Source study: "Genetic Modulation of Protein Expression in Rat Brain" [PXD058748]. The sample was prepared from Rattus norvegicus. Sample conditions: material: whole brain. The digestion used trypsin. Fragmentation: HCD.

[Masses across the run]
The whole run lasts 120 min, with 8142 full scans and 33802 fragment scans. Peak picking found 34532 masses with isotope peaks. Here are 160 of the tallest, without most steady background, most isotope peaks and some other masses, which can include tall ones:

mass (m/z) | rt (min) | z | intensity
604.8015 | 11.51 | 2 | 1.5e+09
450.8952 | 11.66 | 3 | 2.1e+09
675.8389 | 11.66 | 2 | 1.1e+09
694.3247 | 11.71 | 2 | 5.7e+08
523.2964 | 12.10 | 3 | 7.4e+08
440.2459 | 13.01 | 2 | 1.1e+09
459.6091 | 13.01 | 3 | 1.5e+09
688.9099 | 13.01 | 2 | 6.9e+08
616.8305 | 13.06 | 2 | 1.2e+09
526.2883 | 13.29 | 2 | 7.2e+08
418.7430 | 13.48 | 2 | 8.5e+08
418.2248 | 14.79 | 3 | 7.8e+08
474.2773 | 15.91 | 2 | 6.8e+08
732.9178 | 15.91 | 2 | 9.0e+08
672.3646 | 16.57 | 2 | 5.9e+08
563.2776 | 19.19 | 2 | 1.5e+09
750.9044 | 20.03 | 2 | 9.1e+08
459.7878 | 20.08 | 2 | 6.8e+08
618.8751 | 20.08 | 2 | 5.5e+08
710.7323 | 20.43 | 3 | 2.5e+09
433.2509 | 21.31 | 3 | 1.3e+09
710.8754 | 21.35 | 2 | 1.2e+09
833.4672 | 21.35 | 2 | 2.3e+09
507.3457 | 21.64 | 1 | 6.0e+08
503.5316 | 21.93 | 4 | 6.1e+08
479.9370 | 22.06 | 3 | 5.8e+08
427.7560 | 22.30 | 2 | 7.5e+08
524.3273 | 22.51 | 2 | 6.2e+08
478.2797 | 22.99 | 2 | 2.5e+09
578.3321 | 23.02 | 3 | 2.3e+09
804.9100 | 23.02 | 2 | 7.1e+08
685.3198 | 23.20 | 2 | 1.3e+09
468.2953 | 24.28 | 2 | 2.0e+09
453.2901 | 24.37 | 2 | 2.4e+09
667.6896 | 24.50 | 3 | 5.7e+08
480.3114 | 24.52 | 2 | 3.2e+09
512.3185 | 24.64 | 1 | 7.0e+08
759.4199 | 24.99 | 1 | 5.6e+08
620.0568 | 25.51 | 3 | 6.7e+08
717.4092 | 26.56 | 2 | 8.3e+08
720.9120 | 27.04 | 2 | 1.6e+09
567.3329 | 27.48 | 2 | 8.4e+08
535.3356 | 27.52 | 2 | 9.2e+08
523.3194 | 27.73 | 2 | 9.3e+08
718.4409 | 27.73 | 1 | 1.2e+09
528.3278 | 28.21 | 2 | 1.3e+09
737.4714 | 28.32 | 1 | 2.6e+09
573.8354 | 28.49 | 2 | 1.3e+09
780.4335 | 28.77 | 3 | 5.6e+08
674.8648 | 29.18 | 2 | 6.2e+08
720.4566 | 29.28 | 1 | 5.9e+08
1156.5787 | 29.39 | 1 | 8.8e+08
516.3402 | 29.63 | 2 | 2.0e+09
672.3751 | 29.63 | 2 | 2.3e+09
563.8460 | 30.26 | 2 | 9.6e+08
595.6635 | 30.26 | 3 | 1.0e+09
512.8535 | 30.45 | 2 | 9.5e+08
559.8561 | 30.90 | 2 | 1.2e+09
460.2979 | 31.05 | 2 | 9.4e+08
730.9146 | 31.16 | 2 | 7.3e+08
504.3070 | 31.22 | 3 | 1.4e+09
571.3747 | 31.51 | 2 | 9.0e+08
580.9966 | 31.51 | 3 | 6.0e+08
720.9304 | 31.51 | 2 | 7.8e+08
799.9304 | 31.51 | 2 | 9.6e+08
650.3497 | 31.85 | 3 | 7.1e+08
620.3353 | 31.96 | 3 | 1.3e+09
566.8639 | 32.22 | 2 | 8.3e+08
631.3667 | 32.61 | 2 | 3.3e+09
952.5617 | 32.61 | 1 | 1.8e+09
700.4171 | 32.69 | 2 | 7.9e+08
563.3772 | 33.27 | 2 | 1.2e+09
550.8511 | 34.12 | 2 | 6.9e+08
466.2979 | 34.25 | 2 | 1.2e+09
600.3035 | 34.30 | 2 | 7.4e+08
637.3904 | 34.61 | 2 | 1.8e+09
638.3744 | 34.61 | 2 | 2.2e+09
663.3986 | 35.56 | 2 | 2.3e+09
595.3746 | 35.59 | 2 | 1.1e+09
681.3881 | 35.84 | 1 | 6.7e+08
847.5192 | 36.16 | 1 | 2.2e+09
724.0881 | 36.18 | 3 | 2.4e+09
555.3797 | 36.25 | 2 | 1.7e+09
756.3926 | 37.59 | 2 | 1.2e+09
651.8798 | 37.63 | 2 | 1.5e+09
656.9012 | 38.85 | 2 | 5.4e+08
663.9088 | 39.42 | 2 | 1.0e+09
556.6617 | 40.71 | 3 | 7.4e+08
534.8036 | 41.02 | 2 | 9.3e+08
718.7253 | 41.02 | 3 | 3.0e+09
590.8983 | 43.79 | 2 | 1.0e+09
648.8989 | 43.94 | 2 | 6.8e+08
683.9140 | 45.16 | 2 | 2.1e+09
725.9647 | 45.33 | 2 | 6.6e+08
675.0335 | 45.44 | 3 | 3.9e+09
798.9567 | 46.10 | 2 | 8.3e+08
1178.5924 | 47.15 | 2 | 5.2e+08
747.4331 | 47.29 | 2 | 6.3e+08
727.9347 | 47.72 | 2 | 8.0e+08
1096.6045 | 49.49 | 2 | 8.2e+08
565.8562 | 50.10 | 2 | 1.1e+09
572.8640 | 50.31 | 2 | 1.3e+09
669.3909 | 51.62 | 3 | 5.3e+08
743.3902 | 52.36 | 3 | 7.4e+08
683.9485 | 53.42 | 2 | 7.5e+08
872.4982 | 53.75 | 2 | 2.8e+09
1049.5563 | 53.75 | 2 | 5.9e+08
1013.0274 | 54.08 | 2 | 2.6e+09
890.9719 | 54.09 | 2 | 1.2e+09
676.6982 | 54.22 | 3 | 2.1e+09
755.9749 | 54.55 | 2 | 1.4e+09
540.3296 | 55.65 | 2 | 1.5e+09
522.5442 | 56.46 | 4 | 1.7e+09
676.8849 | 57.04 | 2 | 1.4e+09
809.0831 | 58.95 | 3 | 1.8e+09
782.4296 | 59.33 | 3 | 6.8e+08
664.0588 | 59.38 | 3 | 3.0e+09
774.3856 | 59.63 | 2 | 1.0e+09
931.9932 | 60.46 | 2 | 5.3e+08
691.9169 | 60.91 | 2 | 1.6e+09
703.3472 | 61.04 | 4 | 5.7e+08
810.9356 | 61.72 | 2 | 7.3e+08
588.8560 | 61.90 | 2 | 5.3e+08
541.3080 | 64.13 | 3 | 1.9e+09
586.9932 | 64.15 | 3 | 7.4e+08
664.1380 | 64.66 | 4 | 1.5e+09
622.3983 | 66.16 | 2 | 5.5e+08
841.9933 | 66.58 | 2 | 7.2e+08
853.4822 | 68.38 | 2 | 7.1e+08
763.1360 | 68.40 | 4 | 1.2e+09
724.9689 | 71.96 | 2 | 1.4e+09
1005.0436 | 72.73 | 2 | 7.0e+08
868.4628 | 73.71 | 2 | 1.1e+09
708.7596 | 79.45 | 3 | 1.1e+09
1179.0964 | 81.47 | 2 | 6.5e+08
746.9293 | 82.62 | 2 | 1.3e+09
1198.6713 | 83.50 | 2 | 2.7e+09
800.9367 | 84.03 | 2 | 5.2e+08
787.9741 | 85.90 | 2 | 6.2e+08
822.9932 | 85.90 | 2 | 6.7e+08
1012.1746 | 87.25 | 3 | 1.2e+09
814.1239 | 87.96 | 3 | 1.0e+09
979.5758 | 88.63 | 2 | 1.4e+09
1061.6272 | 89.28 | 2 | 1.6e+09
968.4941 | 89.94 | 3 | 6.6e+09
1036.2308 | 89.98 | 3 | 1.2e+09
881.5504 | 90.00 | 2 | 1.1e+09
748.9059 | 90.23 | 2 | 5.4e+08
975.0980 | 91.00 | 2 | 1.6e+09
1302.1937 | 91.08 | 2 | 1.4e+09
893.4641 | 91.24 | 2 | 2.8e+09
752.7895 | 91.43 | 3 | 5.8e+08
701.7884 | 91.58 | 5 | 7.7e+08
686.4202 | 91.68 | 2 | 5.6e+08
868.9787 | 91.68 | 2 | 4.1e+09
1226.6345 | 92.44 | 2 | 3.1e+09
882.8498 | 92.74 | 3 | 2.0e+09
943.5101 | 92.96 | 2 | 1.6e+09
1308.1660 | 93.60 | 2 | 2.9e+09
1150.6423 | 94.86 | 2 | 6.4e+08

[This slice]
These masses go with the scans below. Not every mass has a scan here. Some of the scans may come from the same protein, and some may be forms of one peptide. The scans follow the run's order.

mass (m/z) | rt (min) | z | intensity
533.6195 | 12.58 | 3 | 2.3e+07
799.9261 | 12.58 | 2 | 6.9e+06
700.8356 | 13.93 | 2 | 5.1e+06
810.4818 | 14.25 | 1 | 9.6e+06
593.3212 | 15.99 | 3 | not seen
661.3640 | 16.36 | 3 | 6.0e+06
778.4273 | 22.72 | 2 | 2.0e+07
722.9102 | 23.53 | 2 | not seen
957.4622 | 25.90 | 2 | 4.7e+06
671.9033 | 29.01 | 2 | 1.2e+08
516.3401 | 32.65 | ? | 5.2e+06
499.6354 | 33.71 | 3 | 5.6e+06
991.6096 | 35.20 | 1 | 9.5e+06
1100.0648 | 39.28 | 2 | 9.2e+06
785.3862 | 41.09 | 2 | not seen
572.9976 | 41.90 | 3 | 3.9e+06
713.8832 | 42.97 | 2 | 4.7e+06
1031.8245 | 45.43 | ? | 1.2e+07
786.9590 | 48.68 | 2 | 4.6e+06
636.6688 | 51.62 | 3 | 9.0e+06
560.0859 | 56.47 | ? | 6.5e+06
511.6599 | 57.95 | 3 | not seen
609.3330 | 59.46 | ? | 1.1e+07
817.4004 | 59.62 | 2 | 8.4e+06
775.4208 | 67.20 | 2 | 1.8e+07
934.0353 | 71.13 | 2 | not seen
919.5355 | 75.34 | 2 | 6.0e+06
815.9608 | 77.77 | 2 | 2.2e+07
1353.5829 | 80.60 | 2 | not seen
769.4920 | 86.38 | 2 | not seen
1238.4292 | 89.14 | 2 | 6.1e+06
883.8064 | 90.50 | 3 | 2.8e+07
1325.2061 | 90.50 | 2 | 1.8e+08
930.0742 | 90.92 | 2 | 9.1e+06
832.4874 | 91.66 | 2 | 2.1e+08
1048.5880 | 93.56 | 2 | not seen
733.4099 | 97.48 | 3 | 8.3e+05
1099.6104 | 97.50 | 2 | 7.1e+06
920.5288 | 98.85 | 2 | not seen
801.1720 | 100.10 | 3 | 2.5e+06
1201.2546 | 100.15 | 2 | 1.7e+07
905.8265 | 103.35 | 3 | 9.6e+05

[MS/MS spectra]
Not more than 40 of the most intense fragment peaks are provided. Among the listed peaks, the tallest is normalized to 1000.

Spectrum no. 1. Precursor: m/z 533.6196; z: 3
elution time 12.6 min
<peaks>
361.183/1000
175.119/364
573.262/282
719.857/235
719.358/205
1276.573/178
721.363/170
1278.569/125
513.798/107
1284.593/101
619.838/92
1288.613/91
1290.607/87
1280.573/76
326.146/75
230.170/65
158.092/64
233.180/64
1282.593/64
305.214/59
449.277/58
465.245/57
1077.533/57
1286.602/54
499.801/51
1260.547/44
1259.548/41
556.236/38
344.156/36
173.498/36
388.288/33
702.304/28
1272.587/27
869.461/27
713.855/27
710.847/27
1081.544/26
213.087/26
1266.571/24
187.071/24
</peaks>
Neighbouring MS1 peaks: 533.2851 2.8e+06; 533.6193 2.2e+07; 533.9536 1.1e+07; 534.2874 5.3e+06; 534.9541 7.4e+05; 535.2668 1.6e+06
Peptide: (tmtpro)-C(cam)K(tmtpro)EPDGER
Match probability: 99%
Other candidates: none close
Identified fragments: 175.12 y(1); 361.18 y(3); 573.26 y(5); 702.30 y(6); 465.25 b(1); 449.28 b(2)^2+; 513.80 b(3)^2+; 619.84 b(5)^2+; 158.09 y(1)-17; 344.16 y(3)-17; 556.24 y(5)-17; 187.07 int. GE; 213.09 int. PD; 305.21 tag ion

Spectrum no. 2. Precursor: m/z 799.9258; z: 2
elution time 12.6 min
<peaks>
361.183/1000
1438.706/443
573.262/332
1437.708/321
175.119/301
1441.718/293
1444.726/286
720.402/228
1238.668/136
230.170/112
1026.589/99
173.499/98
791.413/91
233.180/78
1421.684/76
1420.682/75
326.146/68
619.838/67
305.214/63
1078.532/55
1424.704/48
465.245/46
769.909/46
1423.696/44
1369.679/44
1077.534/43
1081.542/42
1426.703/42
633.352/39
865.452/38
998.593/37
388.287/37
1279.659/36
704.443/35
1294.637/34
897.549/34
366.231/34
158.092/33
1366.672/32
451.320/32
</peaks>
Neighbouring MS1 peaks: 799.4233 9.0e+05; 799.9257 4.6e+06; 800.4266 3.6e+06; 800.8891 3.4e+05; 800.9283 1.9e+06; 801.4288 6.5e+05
Same neutral mass as scan 1, in a different charge state and at about the same time. The peaks in common include scan 1's b(1), b(5)^2+, y(1), y(3) and y(5).
Peptide: (tmtpro)-C(cam)K(tmtpro)EPDGER
Match probability: 90%
Other candidates: none close
Identified fragments: 175.12 y(1); 361.18 y(3); 573.26 y(5); 465.25 b(1); 897.55 b(2); 1026.59 b(3); 1238.67 b(5); 619.84 b(5)^2+; 158.09 y(1)-17; 998.59 a(3); 791.41 p-17^2+; 305.21 tag ion

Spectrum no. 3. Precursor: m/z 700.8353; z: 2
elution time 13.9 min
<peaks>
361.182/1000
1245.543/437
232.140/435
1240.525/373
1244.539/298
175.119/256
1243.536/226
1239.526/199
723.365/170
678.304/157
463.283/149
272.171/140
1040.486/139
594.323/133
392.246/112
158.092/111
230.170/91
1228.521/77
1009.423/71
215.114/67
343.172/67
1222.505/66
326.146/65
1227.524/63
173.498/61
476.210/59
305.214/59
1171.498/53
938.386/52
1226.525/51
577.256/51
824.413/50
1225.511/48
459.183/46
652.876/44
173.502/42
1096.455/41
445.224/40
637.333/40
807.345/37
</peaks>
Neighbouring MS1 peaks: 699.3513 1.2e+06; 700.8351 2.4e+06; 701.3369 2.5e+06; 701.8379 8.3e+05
Peptide: (tmtpro)-SAMETTDEGR
Match probability: 99%
Other candidates: none close
Identified fragments: 175.12 y(1); 232.14 y(2); 361.18 y(3); 476.21 y(4); 577.26 y(5); 678.30 y(6); 807.35 y(7); 938.39 y(8); 1009.42 y(9); 392.25 b(1); 463.28 b(2); 594.32 b(3); 723.37 b(4); 824.41 b(5); 1040.49 b(7); 158.09 y(1)-17; 215.11 y(2)-17; 343.17 y(3)-18; 459.18 y(4)-17; 305.21 tag ion

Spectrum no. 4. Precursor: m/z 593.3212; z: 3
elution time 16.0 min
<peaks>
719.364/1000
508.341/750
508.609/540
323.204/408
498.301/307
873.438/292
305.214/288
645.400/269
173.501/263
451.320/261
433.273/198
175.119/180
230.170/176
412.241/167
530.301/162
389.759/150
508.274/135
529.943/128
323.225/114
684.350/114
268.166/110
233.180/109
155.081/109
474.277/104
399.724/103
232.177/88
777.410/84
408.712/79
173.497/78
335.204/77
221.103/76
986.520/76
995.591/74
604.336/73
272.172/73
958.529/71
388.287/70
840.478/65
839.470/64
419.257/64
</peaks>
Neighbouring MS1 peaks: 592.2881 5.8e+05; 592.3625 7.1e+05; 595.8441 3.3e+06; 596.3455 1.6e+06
Peptide: (tmtpro)-QGGGDPGLM(ox)HGK(tmtpro)
Match probability: 99%
Other candidates: none close
Identified fragments: 451.32 y(1); 508.34 y(2); 645.40 y(3); 323.20 y(3)^2+; 530.30 y(7)^2+; 433.27 b(1); 604.34 b(4); 719.36 b(5); 873.44 b(7); 986.52 b(8); 995.59 y(7)-64; 498.30 y(7)-64^2+; 958.53 a(8); 155.08 int. PG; 268.17 int. PGL; 305.21 tag ion

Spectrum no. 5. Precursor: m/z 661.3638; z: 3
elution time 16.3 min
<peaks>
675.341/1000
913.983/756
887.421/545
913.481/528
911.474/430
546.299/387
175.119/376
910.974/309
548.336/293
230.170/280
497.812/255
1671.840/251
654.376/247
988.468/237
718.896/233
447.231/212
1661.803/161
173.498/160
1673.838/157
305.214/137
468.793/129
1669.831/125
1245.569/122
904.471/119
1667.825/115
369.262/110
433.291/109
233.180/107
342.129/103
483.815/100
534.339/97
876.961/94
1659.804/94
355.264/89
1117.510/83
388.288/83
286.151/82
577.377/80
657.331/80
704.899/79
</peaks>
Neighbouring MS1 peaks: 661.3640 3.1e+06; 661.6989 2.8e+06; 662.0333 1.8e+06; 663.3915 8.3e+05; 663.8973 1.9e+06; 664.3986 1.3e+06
Peptide: (tmtpro)-K(tmtpro)QETPDEVGSQR
Match probability: 99%
Other candidates: none close
Identified fragments: 175.12 y(1); 447.23 y(4); 546.30 y(5); 675.34 y(6); 887.42 y(8); 988.47 y(9); 1117.51 y(10); 1245.57 y(11); 369.26 b(1)^2+; 433.29 b(2)^2+; 497.81 b(3)^2+; 548.34 b(4)^2+; 654.38 b(6)^2+; 718.90 b(7)^2+; 286.15 y(2)-17; 657.33 y(6)-18; 342.13 int. PDE; 305.21 tag ion

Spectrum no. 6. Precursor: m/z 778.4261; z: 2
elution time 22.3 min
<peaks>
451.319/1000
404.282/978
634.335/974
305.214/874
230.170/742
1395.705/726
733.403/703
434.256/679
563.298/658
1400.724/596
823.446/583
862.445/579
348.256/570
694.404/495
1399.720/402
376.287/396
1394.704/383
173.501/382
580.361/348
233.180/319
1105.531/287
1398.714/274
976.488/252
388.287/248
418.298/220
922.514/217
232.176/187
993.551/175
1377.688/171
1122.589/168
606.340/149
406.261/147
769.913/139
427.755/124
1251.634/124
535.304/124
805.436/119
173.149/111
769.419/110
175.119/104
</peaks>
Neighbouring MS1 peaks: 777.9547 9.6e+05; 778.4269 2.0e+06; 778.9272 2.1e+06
Peptide: (tmtpro)-EEAVENEK(tmtpro)
Match probability: 99%
Other candidates: none close
Identified fragments: 451.32 y(1); 580.36 y(2); 694.40 y(3); 823.45 y(4); 922.51 y(5); 993.55 y(6); 1122.59 y(7); 434.26 b(1); 563.30 b(2); 634.34 b(3); 733.40 b(4); 862.45 b(5); 976.49 b(6); 1105.53 b(7); 805.44 y(4)-18; 406.26 a(1); 535.30 a(2); 606.34 a(3); 769.42 p-18^2+; 769.91 p-17^2+; 305.21 tag ion

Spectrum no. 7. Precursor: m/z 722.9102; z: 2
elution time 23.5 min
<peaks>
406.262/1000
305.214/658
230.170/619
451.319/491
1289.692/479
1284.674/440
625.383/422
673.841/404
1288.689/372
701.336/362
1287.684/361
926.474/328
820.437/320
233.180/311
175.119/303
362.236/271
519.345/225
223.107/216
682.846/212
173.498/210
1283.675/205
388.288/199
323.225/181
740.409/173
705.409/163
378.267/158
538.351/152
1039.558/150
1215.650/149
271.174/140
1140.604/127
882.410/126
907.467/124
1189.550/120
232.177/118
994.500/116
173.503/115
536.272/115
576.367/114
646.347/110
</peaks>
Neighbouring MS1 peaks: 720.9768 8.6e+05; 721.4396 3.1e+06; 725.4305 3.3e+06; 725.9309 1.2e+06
Peptide: (tmtpro)-TLGEDSSK(tmtpro)
Match probability: 99%
Other candidates: none close
Identified fragments: 451.32 y(1); 538.35 y(2); 625.38 y(3); 740.41 y(4); 926.47 y(6); 1039.56 y(7); 406.26 b(1); 519.35 b(2); 576.37 b(3); 705.41 b(4); 820.44 b(5); 907.47 b(6); 994.50 b(7); 378.27 a(1); 305.21 tag ion

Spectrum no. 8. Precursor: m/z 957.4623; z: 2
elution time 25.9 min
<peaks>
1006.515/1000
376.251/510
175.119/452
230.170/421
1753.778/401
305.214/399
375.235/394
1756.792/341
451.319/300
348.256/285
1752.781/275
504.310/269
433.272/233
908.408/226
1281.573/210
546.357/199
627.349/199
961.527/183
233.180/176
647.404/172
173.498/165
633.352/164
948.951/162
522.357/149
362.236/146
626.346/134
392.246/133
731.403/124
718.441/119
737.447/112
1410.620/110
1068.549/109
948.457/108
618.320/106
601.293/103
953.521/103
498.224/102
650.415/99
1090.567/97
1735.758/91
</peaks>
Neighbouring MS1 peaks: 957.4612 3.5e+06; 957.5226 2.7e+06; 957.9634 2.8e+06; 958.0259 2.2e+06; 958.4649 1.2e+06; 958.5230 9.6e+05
Peptide: (tmtpro)-AQEC(cam)DSSTLNESIR
Match probability: 99%
Other candidates: none close
Identified fragments: 175.12 y(1); 375.24 y(3); 618.32 y(5); 731.40 y(6); 1006.52 y(9); 1281.57 y(11); 1410.62 y(12); 376.25 b(1); 504.31 b(2); 633.35 b(3); 908.41 b(5); 601.29 y(5)-17; 348.26 a(1); 948.46 p-18^2+; 948.95 p-17^2+; 305.21 tag ion
Another precursor seems to contribute: (tmtpro)-GALTAQDESSQAK(tmtpro)/2 at m/z 957.52, with 433.27 b(2); 451.32 y(1); 522.36 y(2); 546.36 b(3); 647.40 b(4); 650.42 y(3); 718.44 b(5); 737.45 y(4); 953.52 y(6); 961.53 b(7); 1068.55 y(7); 1090.57 b(8)

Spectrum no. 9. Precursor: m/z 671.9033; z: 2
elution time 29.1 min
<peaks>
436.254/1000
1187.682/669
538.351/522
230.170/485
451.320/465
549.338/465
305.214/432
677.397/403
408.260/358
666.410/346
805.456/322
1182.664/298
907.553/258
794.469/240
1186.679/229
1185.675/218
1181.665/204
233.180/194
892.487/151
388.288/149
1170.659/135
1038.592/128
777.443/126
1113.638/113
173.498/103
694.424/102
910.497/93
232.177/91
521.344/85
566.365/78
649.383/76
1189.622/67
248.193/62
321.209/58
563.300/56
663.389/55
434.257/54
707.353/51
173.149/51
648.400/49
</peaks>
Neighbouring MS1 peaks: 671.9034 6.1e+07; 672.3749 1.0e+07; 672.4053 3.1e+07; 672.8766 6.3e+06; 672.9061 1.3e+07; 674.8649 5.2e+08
Peptide: (tmtpro)-MAVAQSK(tmtpro)
Match probability: 35%
Other candidates: none close
Identified fragments: 451.32 y(1); 538.35 y(2); 666.41 y(3); 907.55 y(6); 436.25 b(1); 677.40 b(4); 805.46 b(5); 892.49 b(6); 648.40 y(3)-18; 649.38 y(3)-17; 408.26 a(1); 663.39 p-17^2+; 305.21 tag ion

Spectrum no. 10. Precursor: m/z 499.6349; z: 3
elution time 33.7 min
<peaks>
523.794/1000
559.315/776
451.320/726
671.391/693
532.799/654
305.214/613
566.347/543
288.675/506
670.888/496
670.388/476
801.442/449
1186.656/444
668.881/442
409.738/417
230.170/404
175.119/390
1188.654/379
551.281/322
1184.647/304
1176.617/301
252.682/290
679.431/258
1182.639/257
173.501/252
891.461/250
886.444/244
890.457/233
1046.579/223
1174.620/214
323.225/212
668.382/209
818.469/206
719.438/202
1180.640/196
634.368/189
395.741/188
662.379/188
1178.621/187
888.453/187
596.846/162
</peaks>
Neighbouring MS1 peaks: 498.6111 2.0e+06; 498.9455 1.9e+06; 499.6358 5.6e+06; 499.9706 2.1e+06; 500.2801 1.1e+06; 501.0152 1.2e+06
Peptide: (tmtpro)-RDLELDK(tmtpro)
Match probability: 95%
Other candidates: none close
Identified fragments: 451.32 y(1); 566.35 y(2); 679.43 y(3); 288.68 b(2)^2+; 818.47 b(4); 409.74 b(4)^2+; 1046.58 b(6); 523.79 b(6)^2+; 559.32 b(2)-17; 801.44 b(4)-17; 305.21 tag ion

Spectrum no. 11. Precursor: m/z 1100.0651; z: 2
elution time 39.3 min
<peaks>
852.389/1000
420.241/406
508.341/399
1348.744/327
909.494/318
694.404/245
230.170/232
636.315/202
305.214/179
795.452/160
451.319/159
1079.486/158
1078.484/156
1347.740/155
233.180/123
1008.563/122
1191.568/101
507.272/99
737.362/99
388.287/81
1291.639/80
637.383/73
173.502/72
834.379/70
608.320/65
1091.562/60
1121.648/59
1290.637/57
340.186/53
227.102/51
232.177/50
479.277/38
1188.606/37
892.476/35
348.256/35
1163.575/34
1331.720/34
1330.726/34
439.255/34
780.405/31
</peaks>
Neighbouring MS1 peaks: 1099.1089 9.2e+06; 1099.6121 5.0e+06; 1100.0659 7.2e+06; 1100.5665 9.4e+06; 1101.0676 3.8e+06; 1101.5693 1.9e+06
Peptide: (tmtpro)-DSETDPELVNTGEGK(tmtpro)
Match probability: 99%
Other candidates: none close
Identified fragments: 451.32 y(1); 508.34 y(2); 637.38 y(3); 694.40 y(4); 795.45 y(5); 909.49 y(6); 1008.56 y(7); 1121.65 y(8); 1347.74 y(10); 420.24 b(1); 507.27 b(2); 636.32 b(3); 737.36 b(4); 852.39 b(5); 1078.48 b(7); 1191.57 b(8); 1290.64 b(9); 892.48 y(6)-17; 1330.73 y(10)-17; 834.38 b(5)-18; 479.28 a(2); 608.32 a(3); 1163.58 a(8); 227.10 int. PE; 340.19 int. PEL; 439.26 int. PELV; 305.21 tag ion; 1079.49 b(7) M+1; 1291.64 b(9) M+1; 1331.72 y(10)-17 M+1

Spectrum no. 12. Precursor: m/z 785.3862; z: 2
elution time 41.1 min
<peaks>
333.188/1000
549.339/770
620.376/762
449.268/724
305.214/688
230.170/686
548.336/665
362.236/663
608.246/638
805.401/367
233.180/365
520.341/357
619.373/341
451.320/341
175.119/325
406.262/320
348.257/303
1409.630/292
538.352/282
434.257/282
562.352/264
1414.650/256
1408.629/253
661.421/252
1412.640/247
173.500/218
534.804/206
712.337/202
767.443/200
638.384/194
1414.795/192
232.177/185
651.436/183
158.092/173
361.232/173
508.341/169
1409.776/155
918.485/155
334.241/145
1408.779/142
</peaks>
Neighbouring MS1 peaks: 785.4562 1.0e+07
Peptide: (tmtpro)-TVGVWDC(cam)DTGR
Match probability: 99%
Other candidates: none close
Identified fragments: 175.12 y(1); 333.19 y(3); 608.25 y(5); 406.26 b(1); 562.35 b(3); 661.42 b(4); 158.09 y(1)-17; 305.21 tag ion

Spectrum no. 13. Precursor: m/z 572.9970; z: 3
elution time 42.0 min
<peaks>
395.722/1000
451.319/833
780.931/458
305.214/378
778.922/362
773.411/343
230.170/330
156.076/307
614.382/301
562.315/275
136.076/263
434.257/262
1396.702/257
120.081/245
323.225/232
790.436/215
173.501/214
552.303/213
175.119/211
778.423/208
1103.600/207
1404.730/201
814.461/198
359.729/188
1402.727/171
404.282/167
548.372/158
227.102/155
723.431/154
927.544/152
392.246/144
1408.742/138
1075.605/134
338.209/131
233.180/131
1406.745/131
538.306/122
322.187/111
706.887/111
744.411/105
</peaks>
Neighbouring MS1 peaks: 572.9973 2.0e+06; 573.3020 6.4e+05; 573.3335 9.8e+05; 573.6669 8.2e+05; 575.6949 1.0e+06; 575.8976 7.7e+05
Peptide: (tmtpro)-VRDDIAEYK(tmtpro)
Match probability: 99%
Other candidates: none close
Identified fragments: 451.32 y(1); 614.38 y(2); 814.46 y(4); 927.54 y(5); 404.28 b(1); 338.21 b(3)^2+; 790.44 b(4); 395.72 b(4)^2+; 1103.60 b(7); 552.30 b(7)^2+; 773.41 b(4)-17; 1075.61 a(7); 136.08 Y immonium; 305.21 tag ion

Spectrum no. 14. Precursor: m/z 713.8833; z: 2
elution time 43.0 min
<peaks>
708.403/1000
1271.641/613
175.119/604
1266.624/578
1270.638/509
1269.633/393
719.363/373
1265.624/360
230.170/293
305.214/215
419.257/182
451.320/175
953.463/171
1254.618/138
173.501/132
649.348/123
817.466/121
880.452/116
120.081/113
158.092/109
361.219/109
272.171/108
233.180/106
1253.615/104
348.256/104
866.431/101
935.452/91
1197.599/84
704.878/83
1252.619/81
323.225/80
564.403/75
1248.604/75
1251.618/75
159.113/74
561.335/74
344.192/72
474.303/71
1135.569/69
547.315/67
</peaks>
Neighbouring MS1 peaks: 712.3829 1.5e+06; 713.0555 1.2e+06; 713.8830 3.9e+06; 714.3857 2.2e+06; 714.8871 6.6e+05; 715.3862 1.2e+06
Peptide: (tmtpro)-NQGDFSLSVR
Match probability: 99%
Other candidates: none close
Identified fragments: 175.12 y(1); 361.22 y(3); 474.30 y(4); 561.34 y(5); 708.40 y(6); 880.45 y(8); 419.26 b(1); 547.32 b(2); 719.36 b(4); 866.43 b(5); 953.46 b(6); 158.09 y(1)-17; 344.19 y(3)-17; 935.45 b(6)-18; 1135.57 b(8)-18; 704.88 p-18^2+; 120.08 F immonium; 305.21 tag ion

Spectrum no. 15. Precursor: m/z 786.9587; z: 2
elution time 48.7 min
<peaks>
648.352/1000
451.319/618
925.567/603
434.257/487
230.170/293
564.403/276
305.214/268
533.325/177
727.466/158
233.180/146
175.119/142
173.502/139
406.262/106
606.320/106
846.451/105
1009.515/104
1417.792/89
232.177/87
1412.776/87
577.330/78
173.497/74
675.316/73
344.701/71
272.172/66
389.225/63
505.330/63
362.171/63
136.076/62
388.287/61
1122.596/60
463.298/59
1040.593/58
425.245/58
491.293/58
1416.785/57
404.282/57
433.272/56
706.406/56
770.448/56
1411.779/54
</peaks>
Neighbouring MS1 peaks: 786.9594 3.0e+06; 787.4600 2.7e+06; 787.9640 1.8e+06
Peptide: (tmtpro)-EVDPTYIK(tmtpro)
Match probability: 99%
Other candidates: none close
Identified fragments: 451.32 y(1); 564.40 y(2); 727.47 y(3); 925.57 y(5); 1040.59 y(6); 434.26 b(1); 533.33 b(2); 648.35 b(3); 846.45 b(5); 1009.52 b(6); 1122.60 b(7); 406.26 a(1); 505.33 a(2); 362.17 int. PTY; 136.08 Y immonium; 305.21 tag ion

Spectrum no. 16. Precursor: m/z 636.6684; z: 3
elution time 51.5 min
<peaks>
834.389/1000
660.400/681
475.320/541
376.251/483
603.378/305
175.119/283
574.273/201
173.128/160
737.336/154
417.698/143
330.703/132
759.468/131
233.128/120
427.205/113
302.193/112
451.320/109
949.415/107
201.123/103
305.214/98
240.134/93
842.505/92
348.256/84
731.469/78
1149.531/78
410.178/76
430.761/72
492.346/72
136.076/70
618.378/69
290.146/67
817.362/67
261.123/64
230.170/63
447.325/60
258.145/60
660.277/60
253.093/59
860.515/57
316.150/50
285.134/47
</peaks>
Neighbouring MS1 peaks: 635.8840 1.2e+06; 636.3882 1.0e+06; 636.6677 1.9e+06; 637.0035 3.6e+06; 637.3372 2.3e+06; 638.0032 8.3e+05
Peptide: (tmtpro)-AVQGVTVDPYFHDR
Match probability: 99%
Other candidates: none close
Identified fragments: 175.12 y(1); 290.15 y(2); 427.21 y(3); 574.27 y(4); 737.34 y(5); 834.39 y(6); 417.70 y(6)^2+; 949.42 y(7); 1149.53 y(9); 376.25 b(1); 475.32 b(2); 603.38 b(3); 660.40 b(4); 759.47 b(5); 860.52 b(6); 410.18 y(3)-17; 817.36 y(6)-17; 842.51 b(6)-18; 348.26 a(1); 447.33 a(2); 731.47 a(5); 173.13 int. VT-28; 201.12 int. VT; 233.13 int. PY-28; 240.13 int. GVT-18; 253.09 int. HD; 258.15 int. GVT; 261.12 int. PY; 285.13 int. FH; 316.15 int. TVD; 660.28 int. PYFHD; 136.08 Y immonium; 305.21 tag ion

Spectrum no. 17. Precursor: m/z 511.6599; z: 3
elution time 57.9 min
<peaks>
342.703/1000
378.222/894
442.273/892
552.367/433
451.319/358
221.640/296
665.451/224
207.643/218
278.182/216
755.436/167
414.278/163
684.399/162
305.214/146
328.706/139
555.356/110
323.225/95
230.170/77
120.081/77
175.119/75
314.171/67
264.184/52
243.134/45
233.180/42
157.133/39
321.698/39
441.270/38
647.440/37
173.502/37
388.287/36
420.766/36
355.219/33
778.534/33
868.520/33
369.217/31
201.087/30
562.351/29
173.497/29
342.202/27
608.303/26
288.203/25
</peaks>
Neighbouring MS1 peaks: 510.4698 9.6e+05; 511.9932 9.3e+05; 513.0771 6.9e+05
Peptide: (tmtpro)-HLEAILTK(tmtpro)
Match probability: 99%
Other candidates: none close
Identified fragments: 451.32 y(1); 552.37 y(2); 665.45 y(3); 778.53 y(4); 442.27 b(1); 221.64 b(1)^2+; 555.36 b(2); 278.18 b(2)^2+; 684.40 b(3); 342.70 b(3)^2+; 755.44 b(4); 378.22 b(4)^2+; 868.52 b(5); 647.44 y(3)-18; 369.22 b(4)-18^2+; 414.28 a(1); 201.09 int. EA; 243.13 int. LE; 314.17 int. LEA; 305.21 tag ion

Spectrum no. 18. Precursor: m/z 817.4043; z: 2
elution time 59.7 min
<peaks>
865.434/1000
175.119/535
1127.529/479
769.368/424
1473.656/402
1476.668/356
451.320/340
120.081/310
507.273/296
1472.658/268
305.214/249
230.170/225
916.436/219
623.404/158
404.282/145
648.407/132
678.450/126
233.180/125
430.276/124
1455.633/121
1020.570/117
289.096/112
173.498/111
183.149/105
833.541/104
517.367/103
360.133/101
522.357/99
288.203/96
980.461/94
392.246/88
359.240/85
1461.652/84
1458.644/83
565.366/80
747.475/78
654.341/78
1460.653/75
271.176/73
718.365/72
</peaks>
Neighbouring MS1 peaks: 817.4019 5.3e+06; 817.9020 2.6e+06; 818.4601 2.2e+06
Peptide: (tmtpro)-SDFDFC(cam)QAAIR
Match probability: 99%
Other candidates: none close
Identified fragments: 175.12 y(1); 288.20 y(2); 359.24 y(3); 430.28 y(4); 718.37 y(6); 865.43 y(7); 980.46 y(8); 1127.53 y(9); 392.25 b(1); 507.27 b(2); 654.34 b(3); 769.37 b(4); 916.44 b(5); 271.18 y(2)-17; 289.10 int. C(cam)Q; 360.13 int. C(cam)QA; 120.08 F immonium; 305.21 tag ion

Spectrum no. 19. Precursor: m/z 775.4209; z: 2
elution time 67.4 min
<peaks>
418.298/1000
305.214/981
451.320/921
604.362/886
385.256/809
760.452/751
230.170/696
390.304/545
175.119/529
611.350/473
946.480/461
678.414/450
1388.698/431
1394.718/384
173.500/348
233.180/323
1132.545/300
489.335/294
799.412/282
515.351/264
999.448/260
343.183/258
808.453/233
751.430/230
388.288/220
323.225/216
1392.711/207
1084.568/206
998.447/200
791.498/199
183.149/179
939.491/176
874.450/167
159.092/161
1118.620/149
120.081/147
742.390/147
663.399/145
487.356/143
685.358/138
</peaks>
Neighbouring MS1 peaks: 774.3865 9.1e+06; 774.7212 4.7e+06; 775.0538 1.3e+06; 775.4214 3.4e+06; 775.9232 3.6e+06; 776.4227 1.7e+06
Peptide: (tmtpro)-LADFGMC(cam)K(tmtpro)
Match probability: 60%
Other candidates: (tmtpro)-IADFGMC(cam)K(tmtpro) 40%
The sequence fits with Ile and with Leu.
Identified fragments (top candidate): 451.32 y(1); 611.35 y(2); 742.39 y(3); 799.41 y(4); 946.48 y(5); 1132.55 y(7); 418.30 b(1); 489.34 b(2); 604.36 b(3); 751.43 b(4); 808.45 b(5); 939.49 b(6); 390.30 a(1); 120.08 F immonium; 305.21 tag ion

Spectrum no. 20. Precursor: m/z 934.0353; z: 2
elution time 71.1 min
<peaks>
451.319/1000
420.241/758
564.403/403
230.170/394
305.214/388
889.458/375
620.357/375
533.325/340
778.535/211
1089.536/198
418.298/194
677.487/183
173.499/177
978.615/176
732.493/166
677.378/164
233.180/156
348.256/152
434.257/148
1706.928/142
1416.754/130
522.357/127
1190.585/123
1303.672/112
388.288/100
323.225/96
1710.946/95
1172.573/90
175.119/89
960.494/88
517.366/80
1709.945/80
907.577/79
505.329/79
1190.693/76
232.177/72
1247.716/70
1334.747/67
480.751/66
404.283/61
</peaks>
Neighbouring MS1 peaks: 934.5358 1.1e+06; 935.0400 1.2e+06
Peptide: (tmtpro)-DLSGPDAETLLK(tmtpro)
Match probability: 99%
Other candidates: none close
Identified fragments: 451.32 y(1); 564.40 y(2); 677.49 y(3); 778.54 y(4); 907.58 y(5); 978.62 y(6); 1190.69 y(8); 1247.72 y(9); 1334.75 y(10); 420.24 b(1); 533.33 b(2); 620.36 b(3); 677.38 b(4); 889.46 b(6); 960.49 b(7); 1089.54 b(8); 1190.59 b(9); 1303.67 b(10); 1416.75 b(11); 1172.57 b(9)-18; 505.33 a(2); 305.21 tag ion

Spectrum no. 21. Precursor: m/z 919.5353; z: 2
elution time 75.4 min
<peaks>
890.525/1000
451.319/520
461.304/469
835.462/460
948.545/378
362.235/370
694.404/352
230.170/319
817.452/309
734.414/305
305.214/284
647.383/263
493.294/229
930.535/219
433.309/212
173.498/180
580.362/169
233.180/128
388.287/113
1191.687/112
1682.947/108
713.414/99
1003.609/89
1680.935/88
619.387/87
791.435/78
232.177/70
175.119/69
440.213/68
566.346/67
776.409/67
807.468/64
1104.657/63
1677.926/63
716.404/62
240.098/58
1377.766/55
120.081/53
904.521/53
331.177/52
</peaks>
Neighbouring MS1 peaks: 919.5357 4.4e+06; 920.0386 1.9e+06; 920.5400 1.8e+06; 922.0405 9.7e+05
Peptide: (tmtpro)-GVWSTLPVNEK(tmtpro)
Match probability: 99%
Other candidates: none close
Identified fragments: 451.32 y(1); 580.36 y(2); 694.40 y(3); 890.53 y(5); 1003.61 y(6); 1104.66 y(7); 1191.69 y(8); 1377.77 y(9); 362.24 b(1); 461.30 b(2); 647.38 b(3); 734.41 b(4); 835.46 b(5); 948.55 b(6); 716.40 b(4)-18; 817.45 b(5)-18; 930.54 b(6)-18; 433.31 a(2); 619.39 a(3); 807.47 a(5); 440.21 int. PVNE; 305.21 tag ion

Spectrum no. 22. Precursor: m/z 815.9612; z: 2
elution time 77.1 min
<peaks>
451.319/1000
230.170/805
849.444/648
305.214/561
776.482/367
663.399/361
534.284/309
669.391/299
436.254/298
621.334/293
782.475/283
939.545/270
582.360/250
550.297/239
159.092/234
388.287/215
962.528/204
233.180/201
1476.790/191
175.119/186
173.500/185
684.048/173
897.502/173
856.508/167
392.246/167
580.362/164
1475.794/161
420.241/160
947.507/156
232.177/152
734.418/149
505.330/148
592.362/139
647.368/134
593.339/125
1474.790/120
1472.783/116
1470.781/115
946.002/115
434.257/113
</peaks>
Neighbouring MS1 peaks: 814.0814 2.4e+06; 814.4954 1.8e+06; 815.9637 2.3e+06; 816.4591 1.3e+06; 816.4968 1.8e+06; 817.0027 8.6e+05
Peptide: (tmtpro)-MNALDLSMK(tmtpro)
Match probability: 99%
Other candidates: none close
Identified fragments: 451.32 y(1); 582.36 y(2); 669.39 y(3); 782.48 y(4); 897.50 y(5); 436.25 b(1); 550.30 b(2); 621.33 b(3); 734.42 b(4); 849.44 b(5); 962.53 b(6); 593.34 a(3); 305.21 tag ion
Another precursor seems to contribute: (tmtpro)-SLSAIYLEK(tmtpro)/2 at m/z 816.50, with 505.33 b(2); 580.36 y(2); 592.36 b(3); 663.40 b(4); 776.48 b(5); 856.51 y(4); 939.55 b(6)

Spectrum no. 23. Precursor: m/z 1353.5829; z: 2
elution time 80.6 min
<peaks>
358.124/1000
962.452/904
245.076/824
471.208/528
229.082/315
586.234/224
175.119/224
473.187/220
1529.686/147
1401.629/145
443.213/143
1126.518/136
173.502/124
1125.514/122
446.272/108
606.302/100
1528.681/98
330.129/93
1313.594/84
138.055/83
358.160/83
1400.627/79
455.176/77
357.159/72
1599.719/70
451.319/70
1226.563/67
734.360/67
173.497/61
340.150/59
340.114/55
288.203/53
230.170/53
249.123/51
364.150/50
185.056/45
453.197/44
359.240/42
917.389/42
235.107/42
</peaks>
Peptide: (ac)-ADEIDFTTGDAGASSTYPMQC(cam)SALR
Match probability: 99%
Other candidates: none close
Identified fragments: 175.12 y(1); 288.20 y(2); 359.24 y(3); 446.27 y(4); 606.30 y(5); 734.36 y(6); 962.45 y(8); 1125.51 y(9); 1226.56 y(10); 1313.59 y(11); 1400.63 y(12); 1528.68 y(14); 1599.72 y(15); 229.08 b(2); 358.12 b(3); 471.21 b(4); 586.23 b(5); 340.11 b(3)-18; 453.20 b(4)-18; 917.39 b(8)-18; 330.13 a(3); 443.21 a(4); 245.08 int. DE; 249.12 int. FT; 340.15 int. DEI-18; 357.16 int. PMQ; 358.16 int. DEI; 364.15 int. DFT; 473.19 int. DEID; 1126.52 y(9) M+1; 1529.69 y(14) M+1

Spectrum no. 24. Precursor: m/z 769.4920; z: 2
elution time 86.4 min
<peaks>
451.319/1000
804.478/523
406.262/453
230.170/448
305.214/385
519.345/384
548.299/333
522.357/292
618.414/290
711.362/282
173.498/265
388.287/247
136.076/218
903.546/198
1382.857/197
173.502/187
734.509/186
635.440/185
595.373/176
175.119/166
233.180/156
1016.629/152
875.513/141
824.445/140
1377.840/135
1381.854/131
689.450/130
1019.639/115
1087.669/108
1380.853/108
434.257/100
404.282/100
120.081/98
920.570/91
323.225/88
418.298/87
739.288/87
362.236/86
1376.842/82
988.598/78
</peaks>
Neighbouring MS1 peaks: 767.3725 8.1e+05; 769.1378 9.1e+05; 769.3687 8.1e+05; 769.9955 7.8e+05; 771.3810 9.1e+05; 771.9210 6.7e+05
Peptide: (tmtpro)-TIVADVLAK(tmtpro)
Match probability: 99%
Other candidates: none close
Identified fragments: 451.32 y(1); 522.36 y(2); 635.44 y(3); 734.51 y(4); 920.57 y(6); 1019.64 y(7); 406.26 b(1); 519.35 b(2); 618.41 b(3); 689.45 b(4); 804.48 b(5); 903.55 b(6); 1016.63 b(7); 1087.67 b(8); 305.21 tag ion

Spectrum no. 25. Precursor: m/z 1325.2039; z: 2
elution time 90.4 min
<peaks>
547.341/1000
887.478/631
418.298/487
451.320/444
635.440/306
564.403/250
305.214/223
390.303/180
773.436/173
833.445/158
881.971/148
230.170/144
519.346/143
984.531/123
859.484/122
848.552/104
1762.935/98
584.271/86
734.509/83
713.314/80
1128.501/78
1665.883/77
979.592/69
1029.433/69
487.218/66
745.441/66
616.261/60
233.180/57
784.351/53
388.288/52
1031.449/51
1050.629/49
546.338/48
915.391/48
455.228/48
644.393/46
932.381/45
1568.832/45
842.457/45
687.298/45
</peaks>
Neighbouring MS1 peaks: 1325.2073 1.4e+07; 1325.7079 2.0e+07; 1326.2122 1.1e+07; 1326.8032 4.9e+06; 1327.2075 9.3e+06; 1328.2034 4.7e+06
Peptide: (tmtpro)-LEPENPPPYEEAMNVALK(tmtpro)
Match probability: 99%
Other candidates: none close
Identified fragments: 451.32 y(1); 564.40 y(2); 635.44 y(3); 734.51 y(4); 848.55 y(5); 979.59 y(6); 1050.63 y(7); 1568.83 y(11); 1665.88 y(12); 833.45 y(12)^2+; 1762.94 y(13); 881.97 y(13)^2+; 418.30 b(1); 547.34 b(2); 644.39 b(3); 773.44 b(4); 887.48 b(5); 984.53 b(6); 390.30 a(1); 519.35 a(2); 745.44 a(4); 859.48 a(5); 455.23 int. PPPY; 487.22 int. PPYE; 584.27 int. PPPYE; 616.26 int. PPYEE; 687.30 int. PPYEEA; 713.31 int. PPPYEE; 305.21 tag ion

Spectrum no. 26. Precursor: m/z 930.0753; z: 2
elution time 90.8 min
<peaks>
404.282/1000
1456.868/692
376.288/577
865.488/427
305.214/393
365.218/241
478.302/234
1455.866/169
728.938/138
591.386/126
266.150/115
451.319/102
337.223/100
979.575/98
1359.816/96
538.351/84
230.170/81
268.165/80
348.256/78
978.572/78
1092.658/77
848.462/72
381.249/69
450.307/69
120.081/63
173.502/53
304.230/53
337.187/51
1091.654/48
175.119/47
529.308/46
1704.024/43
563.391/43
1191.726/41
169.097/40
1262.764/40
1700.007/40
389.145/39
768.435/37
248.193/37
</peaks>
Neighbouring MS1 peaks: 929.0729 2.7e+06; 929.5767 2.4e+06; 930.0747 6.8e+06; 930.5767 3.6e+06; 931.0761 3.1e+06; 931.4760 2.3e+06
Peptide: (tmtpro)-VPPAVIIPPAAPLSGR
Match probability: 90%
Other candidates: none close
Identified fragments: 175.12 y(1); 529.31 y(5); 768.44 y(8); 865.49 y(9); 978.57 y(10); 1091.65 y(11); 1455.87 y(15); 404.28 b(1); 848.46 y(9)-17; 376.29 a(1); 169.10 int. PA; 266.15 int. PPA; 268.17 int. PAV; 337.19 int. PPAA; 365.22 int. PPAV; 381.25 int. PAVI; 478.30 int. PPAVI; 591.39 int. PPAVII; 305.21 tag ion

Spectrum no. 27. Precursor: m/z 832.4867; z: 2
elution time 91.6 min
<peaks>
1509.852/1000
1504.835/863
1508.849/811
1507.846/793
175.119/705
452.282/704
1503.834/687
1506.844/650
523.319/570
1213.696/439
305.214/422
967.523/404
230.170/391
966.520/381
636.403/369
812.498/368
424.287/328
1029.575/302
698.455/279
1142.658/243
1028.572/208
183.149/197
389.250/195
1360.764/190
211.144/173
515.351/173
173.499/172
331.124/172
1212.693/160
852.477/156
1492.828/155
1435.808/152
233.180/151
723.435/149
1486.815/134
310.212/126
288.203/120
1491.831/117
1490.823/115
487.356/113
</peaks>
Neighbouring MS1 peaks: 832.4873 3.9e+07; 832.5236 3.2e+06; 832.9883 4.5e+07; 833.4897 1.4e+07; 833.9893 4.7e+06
Peptide: (tmtpro)-FAISENPLVTLR
Match probability: 99%
Other candidates: none close
Identified fragments: 175.12 y(1); 288.20 y(2); 389.25 y(3); 698.46 y(6); 812.50 y(7); 1028.57 y(9); 1212.69 y(11); 452.28 b(1); 523.32 b(2); 636.40 b(3); 723.44 b(4); 852.48 b(5); 966.52 b(6); 424.29 a(1); 310.21 int. PLV; 331.12 int. SEN; 305.21 tag ion; 967.52 b(6) M+1

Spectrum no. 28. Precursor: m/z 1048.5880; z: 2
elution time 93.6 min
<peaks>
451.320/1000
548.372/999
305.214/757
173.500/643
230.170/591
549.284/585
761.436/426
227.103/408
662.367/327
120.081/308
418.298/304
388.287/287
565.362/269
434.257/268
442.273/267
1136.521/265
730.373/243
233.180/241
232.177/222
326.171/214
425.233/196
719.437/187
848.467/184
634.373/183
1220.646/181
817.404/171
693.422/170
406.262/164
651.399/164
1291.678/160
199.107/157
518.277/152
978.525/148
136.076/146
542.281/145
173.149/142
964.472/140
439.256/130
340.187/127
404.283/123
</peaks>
Peptide: (tmtpro)-EDLVSLEEALQNK(tmtpro)
Match probability: 99%
Other candidates: none close
Identified fragments: 451.32 y(1); 565.36 y(2); 693.42 y(3); 434.26 b(1); 549.28 b(2); 662.37 b(3); 761.44 b(4); 848.47 b(5); 406.26 a(1); 634.37 a(3); 305.21 tag ion

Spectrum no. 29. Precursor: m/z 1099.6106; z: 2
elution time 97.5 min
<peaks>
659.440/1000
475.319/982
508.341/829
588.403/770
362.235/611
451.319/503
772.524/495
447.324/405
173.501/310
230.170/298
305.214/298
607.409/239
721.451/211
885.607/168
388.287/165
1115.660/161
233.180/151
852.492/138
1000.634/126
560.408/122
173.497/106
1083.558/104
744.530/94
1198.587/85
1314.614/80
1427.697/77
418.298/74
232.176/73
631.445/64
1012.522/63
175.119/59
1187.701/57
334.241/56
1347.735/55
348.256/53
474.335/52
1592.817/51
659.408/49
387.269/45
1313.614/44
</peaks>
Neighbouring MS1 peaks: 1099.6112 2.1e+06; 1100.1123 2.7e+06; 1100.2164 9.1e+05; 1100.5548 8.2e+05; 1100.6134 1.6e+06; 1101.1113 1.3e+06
Peptide: (tmtpro)-GIIAILDDAC(cam)MNVGK(tmtpro)
Match probability: 99%
Other candidates: none close
Identified fragments: 451.32 y(1); 508.34 y(2); 607.41 y(3); 721.45 y(4); 852.49 y(5); 1012.52 y(6); 1083.56 y(7); 1198.59 y(8); 1313.61 y(9); 362.24 b(1); 475.32 b(2); 588.40 b(3); 659.44 b(4); 772.52 b(5); 885.61 b(6); 1000.63 b(7); 1115.66 b(8); 1592.82 y(12)-18; 334.24 a(1); 447.32 a(2); 560.41 a(3); 631.45 a(4); 744.53 a(5); 305.21 tag ion

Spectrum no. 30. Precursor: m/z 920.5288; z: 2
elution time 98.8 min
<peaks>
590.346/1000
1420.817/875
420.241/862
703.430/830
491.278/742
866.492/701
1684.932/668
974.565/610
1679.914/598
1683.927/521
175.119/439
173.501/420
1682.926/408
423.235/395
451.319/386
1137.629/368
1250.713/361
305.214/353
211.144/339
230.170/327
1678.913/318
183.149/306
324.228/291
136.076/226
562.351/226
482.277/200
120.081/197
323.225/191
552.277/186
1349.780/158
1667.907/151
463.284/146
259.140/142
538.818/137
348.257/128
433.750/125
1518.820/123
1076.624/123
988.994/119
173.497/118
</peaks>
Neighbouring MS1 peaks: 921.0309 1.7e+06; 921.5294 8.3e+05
Peptide: (tmtpro)-DAVIYPILVEFTR
Match probability: 99%
Other candidates: none close
Identified fragments: 175.12 y(1); 423.24 y(3); 552.28 y(4); 974.57 y(8); 1137.63 y(9); 1250.71 y(10); 1349.78 y(11); 1420.82 y(12); 420.24 b(1); 491.28 b(2); 590.35 b(3); 703.43 b(4); 866.49 b(5); 1076.62 b(7); 259.14 y(2)-17; 463.28 a(2); 562.35 a(3); 183.15 int. PI-28; 211.14 int. PI; 324.23 int. PIL; 120.08 F immonium; 136.08 Y immonium; 305.21 tag ion

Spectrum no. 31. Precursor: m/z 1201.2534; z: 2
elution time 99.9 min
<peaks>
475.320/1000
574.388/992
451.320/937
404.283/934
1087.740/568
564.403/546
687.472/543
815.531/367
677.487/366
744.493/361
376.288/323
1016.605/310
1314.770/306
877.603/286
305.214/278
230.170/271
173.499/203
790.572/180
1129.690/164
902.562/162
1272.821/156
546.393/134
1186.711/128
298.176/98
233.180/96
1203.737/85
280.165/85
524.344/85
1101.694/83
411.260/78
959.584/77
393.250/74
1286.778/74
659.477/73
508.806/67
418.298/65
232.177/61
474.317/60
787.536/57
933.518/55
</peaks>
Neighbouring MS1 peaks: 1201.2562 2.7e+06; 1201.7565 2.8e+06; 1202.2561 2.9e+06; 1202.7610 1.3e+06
Peptide: (tmtpro)-VAVLGASGGIGQPLSLLLK(tmtpro)
Match probability: 99%
Other candidates: none close
Identified fragments: 451.32 y(1); 564.40 y(2); 677.49 y(3); 790.57 y(4); 877.60 y(5); 1087.74 y(7); 1272.82 y(9); 404.28 b(1); 475.32 b(2); 574.39 b(3); 687.47 b(4); 744.49 b(5); 815.53 b(6); 902.56 b(7); 959.58 b(8); 1016.61 b(9); 1129.69 b(10); 1186.71 b(11); 1314.77 b(12); 659.48 y(3)-18; 376.29 a(1); 546.39 a(3); 787.54 a(6); 1101.69 a(10); 1286.78 a(12); 280.17 int. PLS-18; 298.18 int. PLS; 411.26 int. PLSL; 524.34 int. PLSLL; 305.21 tag ion

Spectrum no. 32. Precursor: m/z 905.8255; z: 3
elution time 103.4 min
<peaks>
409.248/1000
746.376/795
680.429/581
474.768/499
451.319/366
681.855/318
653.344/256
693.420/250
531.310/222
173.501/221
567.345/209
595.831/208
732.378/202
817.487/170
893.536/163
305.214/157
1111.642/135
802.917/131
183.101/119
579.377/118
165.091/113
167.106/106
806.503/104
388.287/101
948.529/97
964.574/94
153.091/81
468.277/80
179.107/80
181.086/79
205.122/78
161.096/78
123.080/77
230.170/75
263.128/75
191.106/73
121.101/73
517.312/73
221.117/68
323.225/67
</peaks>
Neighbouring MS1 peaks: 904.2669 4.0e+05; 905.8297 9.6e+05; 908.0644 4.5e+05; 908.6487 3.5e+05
Peptide: (tmtpro)-YVLHMIEDGEIFASINQK(tmtpro)
Match probability: 99%
Other candidates: none close
Identified fragments: 451.32 y(1); 579.38 y(2); 693.42 y(3); 806.50 y(4); 893.54 y(5); 964.57 y(6); 1111.64 y(7); 468.28 b(1); 567.35 b(2); 680.43 b(3); 817.49 b(4); 409.25 b(4)^2+; 948.53 b(5); 474.77 b(5)^2+; 531.31 b(6)^2+; 595.83 b(7)^2+; 653.34 b(8)^2+; 681.86 b(9)^2+; 746.38 b(10)^2+; 802.92 b(11)^2+; 305.21 tag ion

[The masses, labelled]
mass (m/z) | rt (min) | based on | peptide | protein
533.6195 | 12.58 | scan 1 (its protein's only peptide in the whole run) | (tmtpro)-C(cam)K(tmtpro)EPDGER | Cnrip1 (rests on one peptide)
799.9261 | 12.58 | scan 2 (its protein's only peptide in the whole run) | (tmtpro)-C(cam)K(tmtpro)EPDGER | Cnrip1 (rests on one peptide)
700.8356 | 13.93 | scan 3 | (tmtpro)-SAMETTDEGR | Rb1cc1
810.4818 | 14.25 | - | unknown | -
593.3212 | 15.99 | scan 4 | (tmtpro)-QGGGDPGLM(ox)HGK(tmtpro) | Rdh14
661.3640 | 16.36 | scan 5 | (tmtpro)-K(tmtpro)QETPDEVGSQR | Prkce
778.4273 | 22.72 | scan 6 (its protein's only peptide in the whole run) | (tmtpro)-EEAVENEK(tmtpro) | Pcnx2 (rests on one peptide)
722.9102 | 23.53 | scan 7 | (tmtpro)-TLGEDSSK(tmtpro) | a variant or close relative of Serpinb6a
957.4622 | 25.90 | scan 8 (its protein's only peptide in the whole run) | (tmtpro)-AQEC(cam)DSSTLNESIR | Yipf6 (rests on one peptide)
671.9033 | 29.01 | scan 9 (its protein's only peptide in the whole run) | (tmtpro)-MAVAQSK(tmtpro) (only a guess) | Ig-like domain-containing protein (A0A8I6G1P7), if the peptide is right (rests on one peptide)
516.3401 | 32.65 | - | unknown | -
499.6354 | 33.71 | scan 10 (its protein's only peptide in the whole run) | (tmtpro)-RDLELDK(tmtpro) | Ppm1b (rests on one peptide)
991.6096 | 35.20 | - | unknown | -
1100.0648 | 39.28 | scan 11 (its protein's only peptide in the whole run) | (tmtpro)-DSETDPELVNTGEGK(tmtpro) | Mia3 (rests on one peptide)
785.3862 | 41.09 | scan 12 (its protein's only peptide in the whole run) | (tmtpro)-TVGVWDC(cam)DTGR | Wdr41 (rests on one peptide)
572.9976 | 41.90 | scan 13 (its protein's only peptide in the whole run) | (tmtpro)-VRDDIAEYK(tmtpro) | Bysl (rests on one peptide)
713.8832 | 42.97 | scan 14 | (tmtpro)-NQGDFSLSVR | Ptpn6
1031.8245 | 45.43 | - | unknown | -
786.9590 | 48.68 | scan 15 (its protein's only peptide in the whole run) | (tmtpro)-EVDPTYIK(tmtpro) | Ephb6 (rests on one peptide)
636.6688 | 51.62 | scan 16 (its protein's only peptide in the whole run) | (tmtpro)-AVQGVTVDPYFHDR | Mios (rests on one peptide)
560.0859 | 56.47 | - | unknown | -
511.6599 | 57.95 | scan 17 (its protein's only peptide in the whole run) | (tmtpro)-HLEAILTK(tmtpro) | Heatr1 (rests on one peptide)
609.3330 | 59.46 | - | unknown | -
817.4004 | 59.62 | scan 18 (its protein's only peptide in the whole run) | (tmtpro)-SDFDFC(cam)QAAIR | Thnsl1 (rests on one peptide)
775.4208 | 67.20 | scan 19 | (tmtpro)-LADFGMC(cam)K(tmtpro) (I or L uncertain) | Prkce (or a close relative)
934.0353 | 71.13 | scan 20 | (tmtpro)-DLSGPDAETLLK(tmtpro) | Ptpn6
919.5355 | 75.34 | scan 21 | (tmtpro)-GVWSTLPVNEK(tmtpro) | Ythdc1
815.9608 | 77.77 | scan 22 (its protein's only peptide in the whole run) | (tmtpro)-MNALDLSMK(tmtpro) | Hmox2 (rests on one peptide)
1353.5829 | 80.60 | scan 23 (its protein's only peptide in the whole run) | (ac)-ADEIDFTTGDAGASSTYPMQC(cam)SALR | Eif5a2 (rests on one peptide)
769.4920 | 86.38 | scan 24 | (tmtpro)-TIVADVLAK(tmtpro) | Myo10
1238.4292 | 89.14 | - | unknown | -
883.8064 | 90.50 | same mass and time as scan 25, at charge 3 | (tmtpro)-LEPENPPPYEEAMNVALK(tmtpro) | Rtn4
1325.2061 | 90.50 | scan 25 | (tmtpro)-LEPENPPPYEEAMNVALK(tmtpro) | Rtn4
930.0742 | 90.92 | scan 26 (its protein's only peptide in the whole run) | (tmtpro)-VPPAVIIPPAAPLSGR | Wnk1 (rests on one peptide)
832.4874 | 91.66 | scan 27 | (tmtpro)-FAISENPLVTLR | Adam22
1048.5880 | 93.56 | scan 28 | (tmtpro)-EDLVSLEEALQNK(tmtpro) | Rb1cc1
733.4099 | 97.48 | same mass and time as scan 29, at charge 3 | (tmtpro)-GIIAILDDAC(cam)MNVGK(tmtpro) | Myo1d
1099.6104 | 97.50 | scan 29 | (tmtpro)-GIIAILDDAC(cam)MNVGK(tmtpro) | Myo1d
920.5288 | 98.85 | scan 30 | (tmtpro)-DAVIYPILVEFTR | Hyou1
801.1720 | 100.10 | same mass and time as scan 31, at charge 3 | (tmtpro)-VAVLGASGGIGQPLSLLLK(tmtpro) | Mdh2
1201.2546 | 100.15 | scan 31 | (tmtpro)-VAVLGASGGIGQPLSLLLK(tmtpro) | Mdh2
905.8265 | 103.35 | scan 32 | (tmtpro)-YVLHMIEDGEIFASINQK(tmtpro) | Cops3

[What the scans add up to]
- Scans 3 and 28: 2 peptides of RB1-inducible coiled-coil protein 1 (Rb1cc1, D3ZHK4). These scans cover residues 896-908 and 1420-1429 of its 1588 residues.
- Scans 5 and 19: 2 peptides of Protein kinase C epsilon type (Prkce, P09216). These scans cover residues 225-236 and 548-555 of its 737 residues. 1 of the peptides could also come from a close relative.
- Scans 14 and 20: 2 peptides of Tyrosine-protein phosphatase non-receptor type 6 (Ptpn6, P81718). These scans cover residues 10-21 and 37-46 of its 613 residues.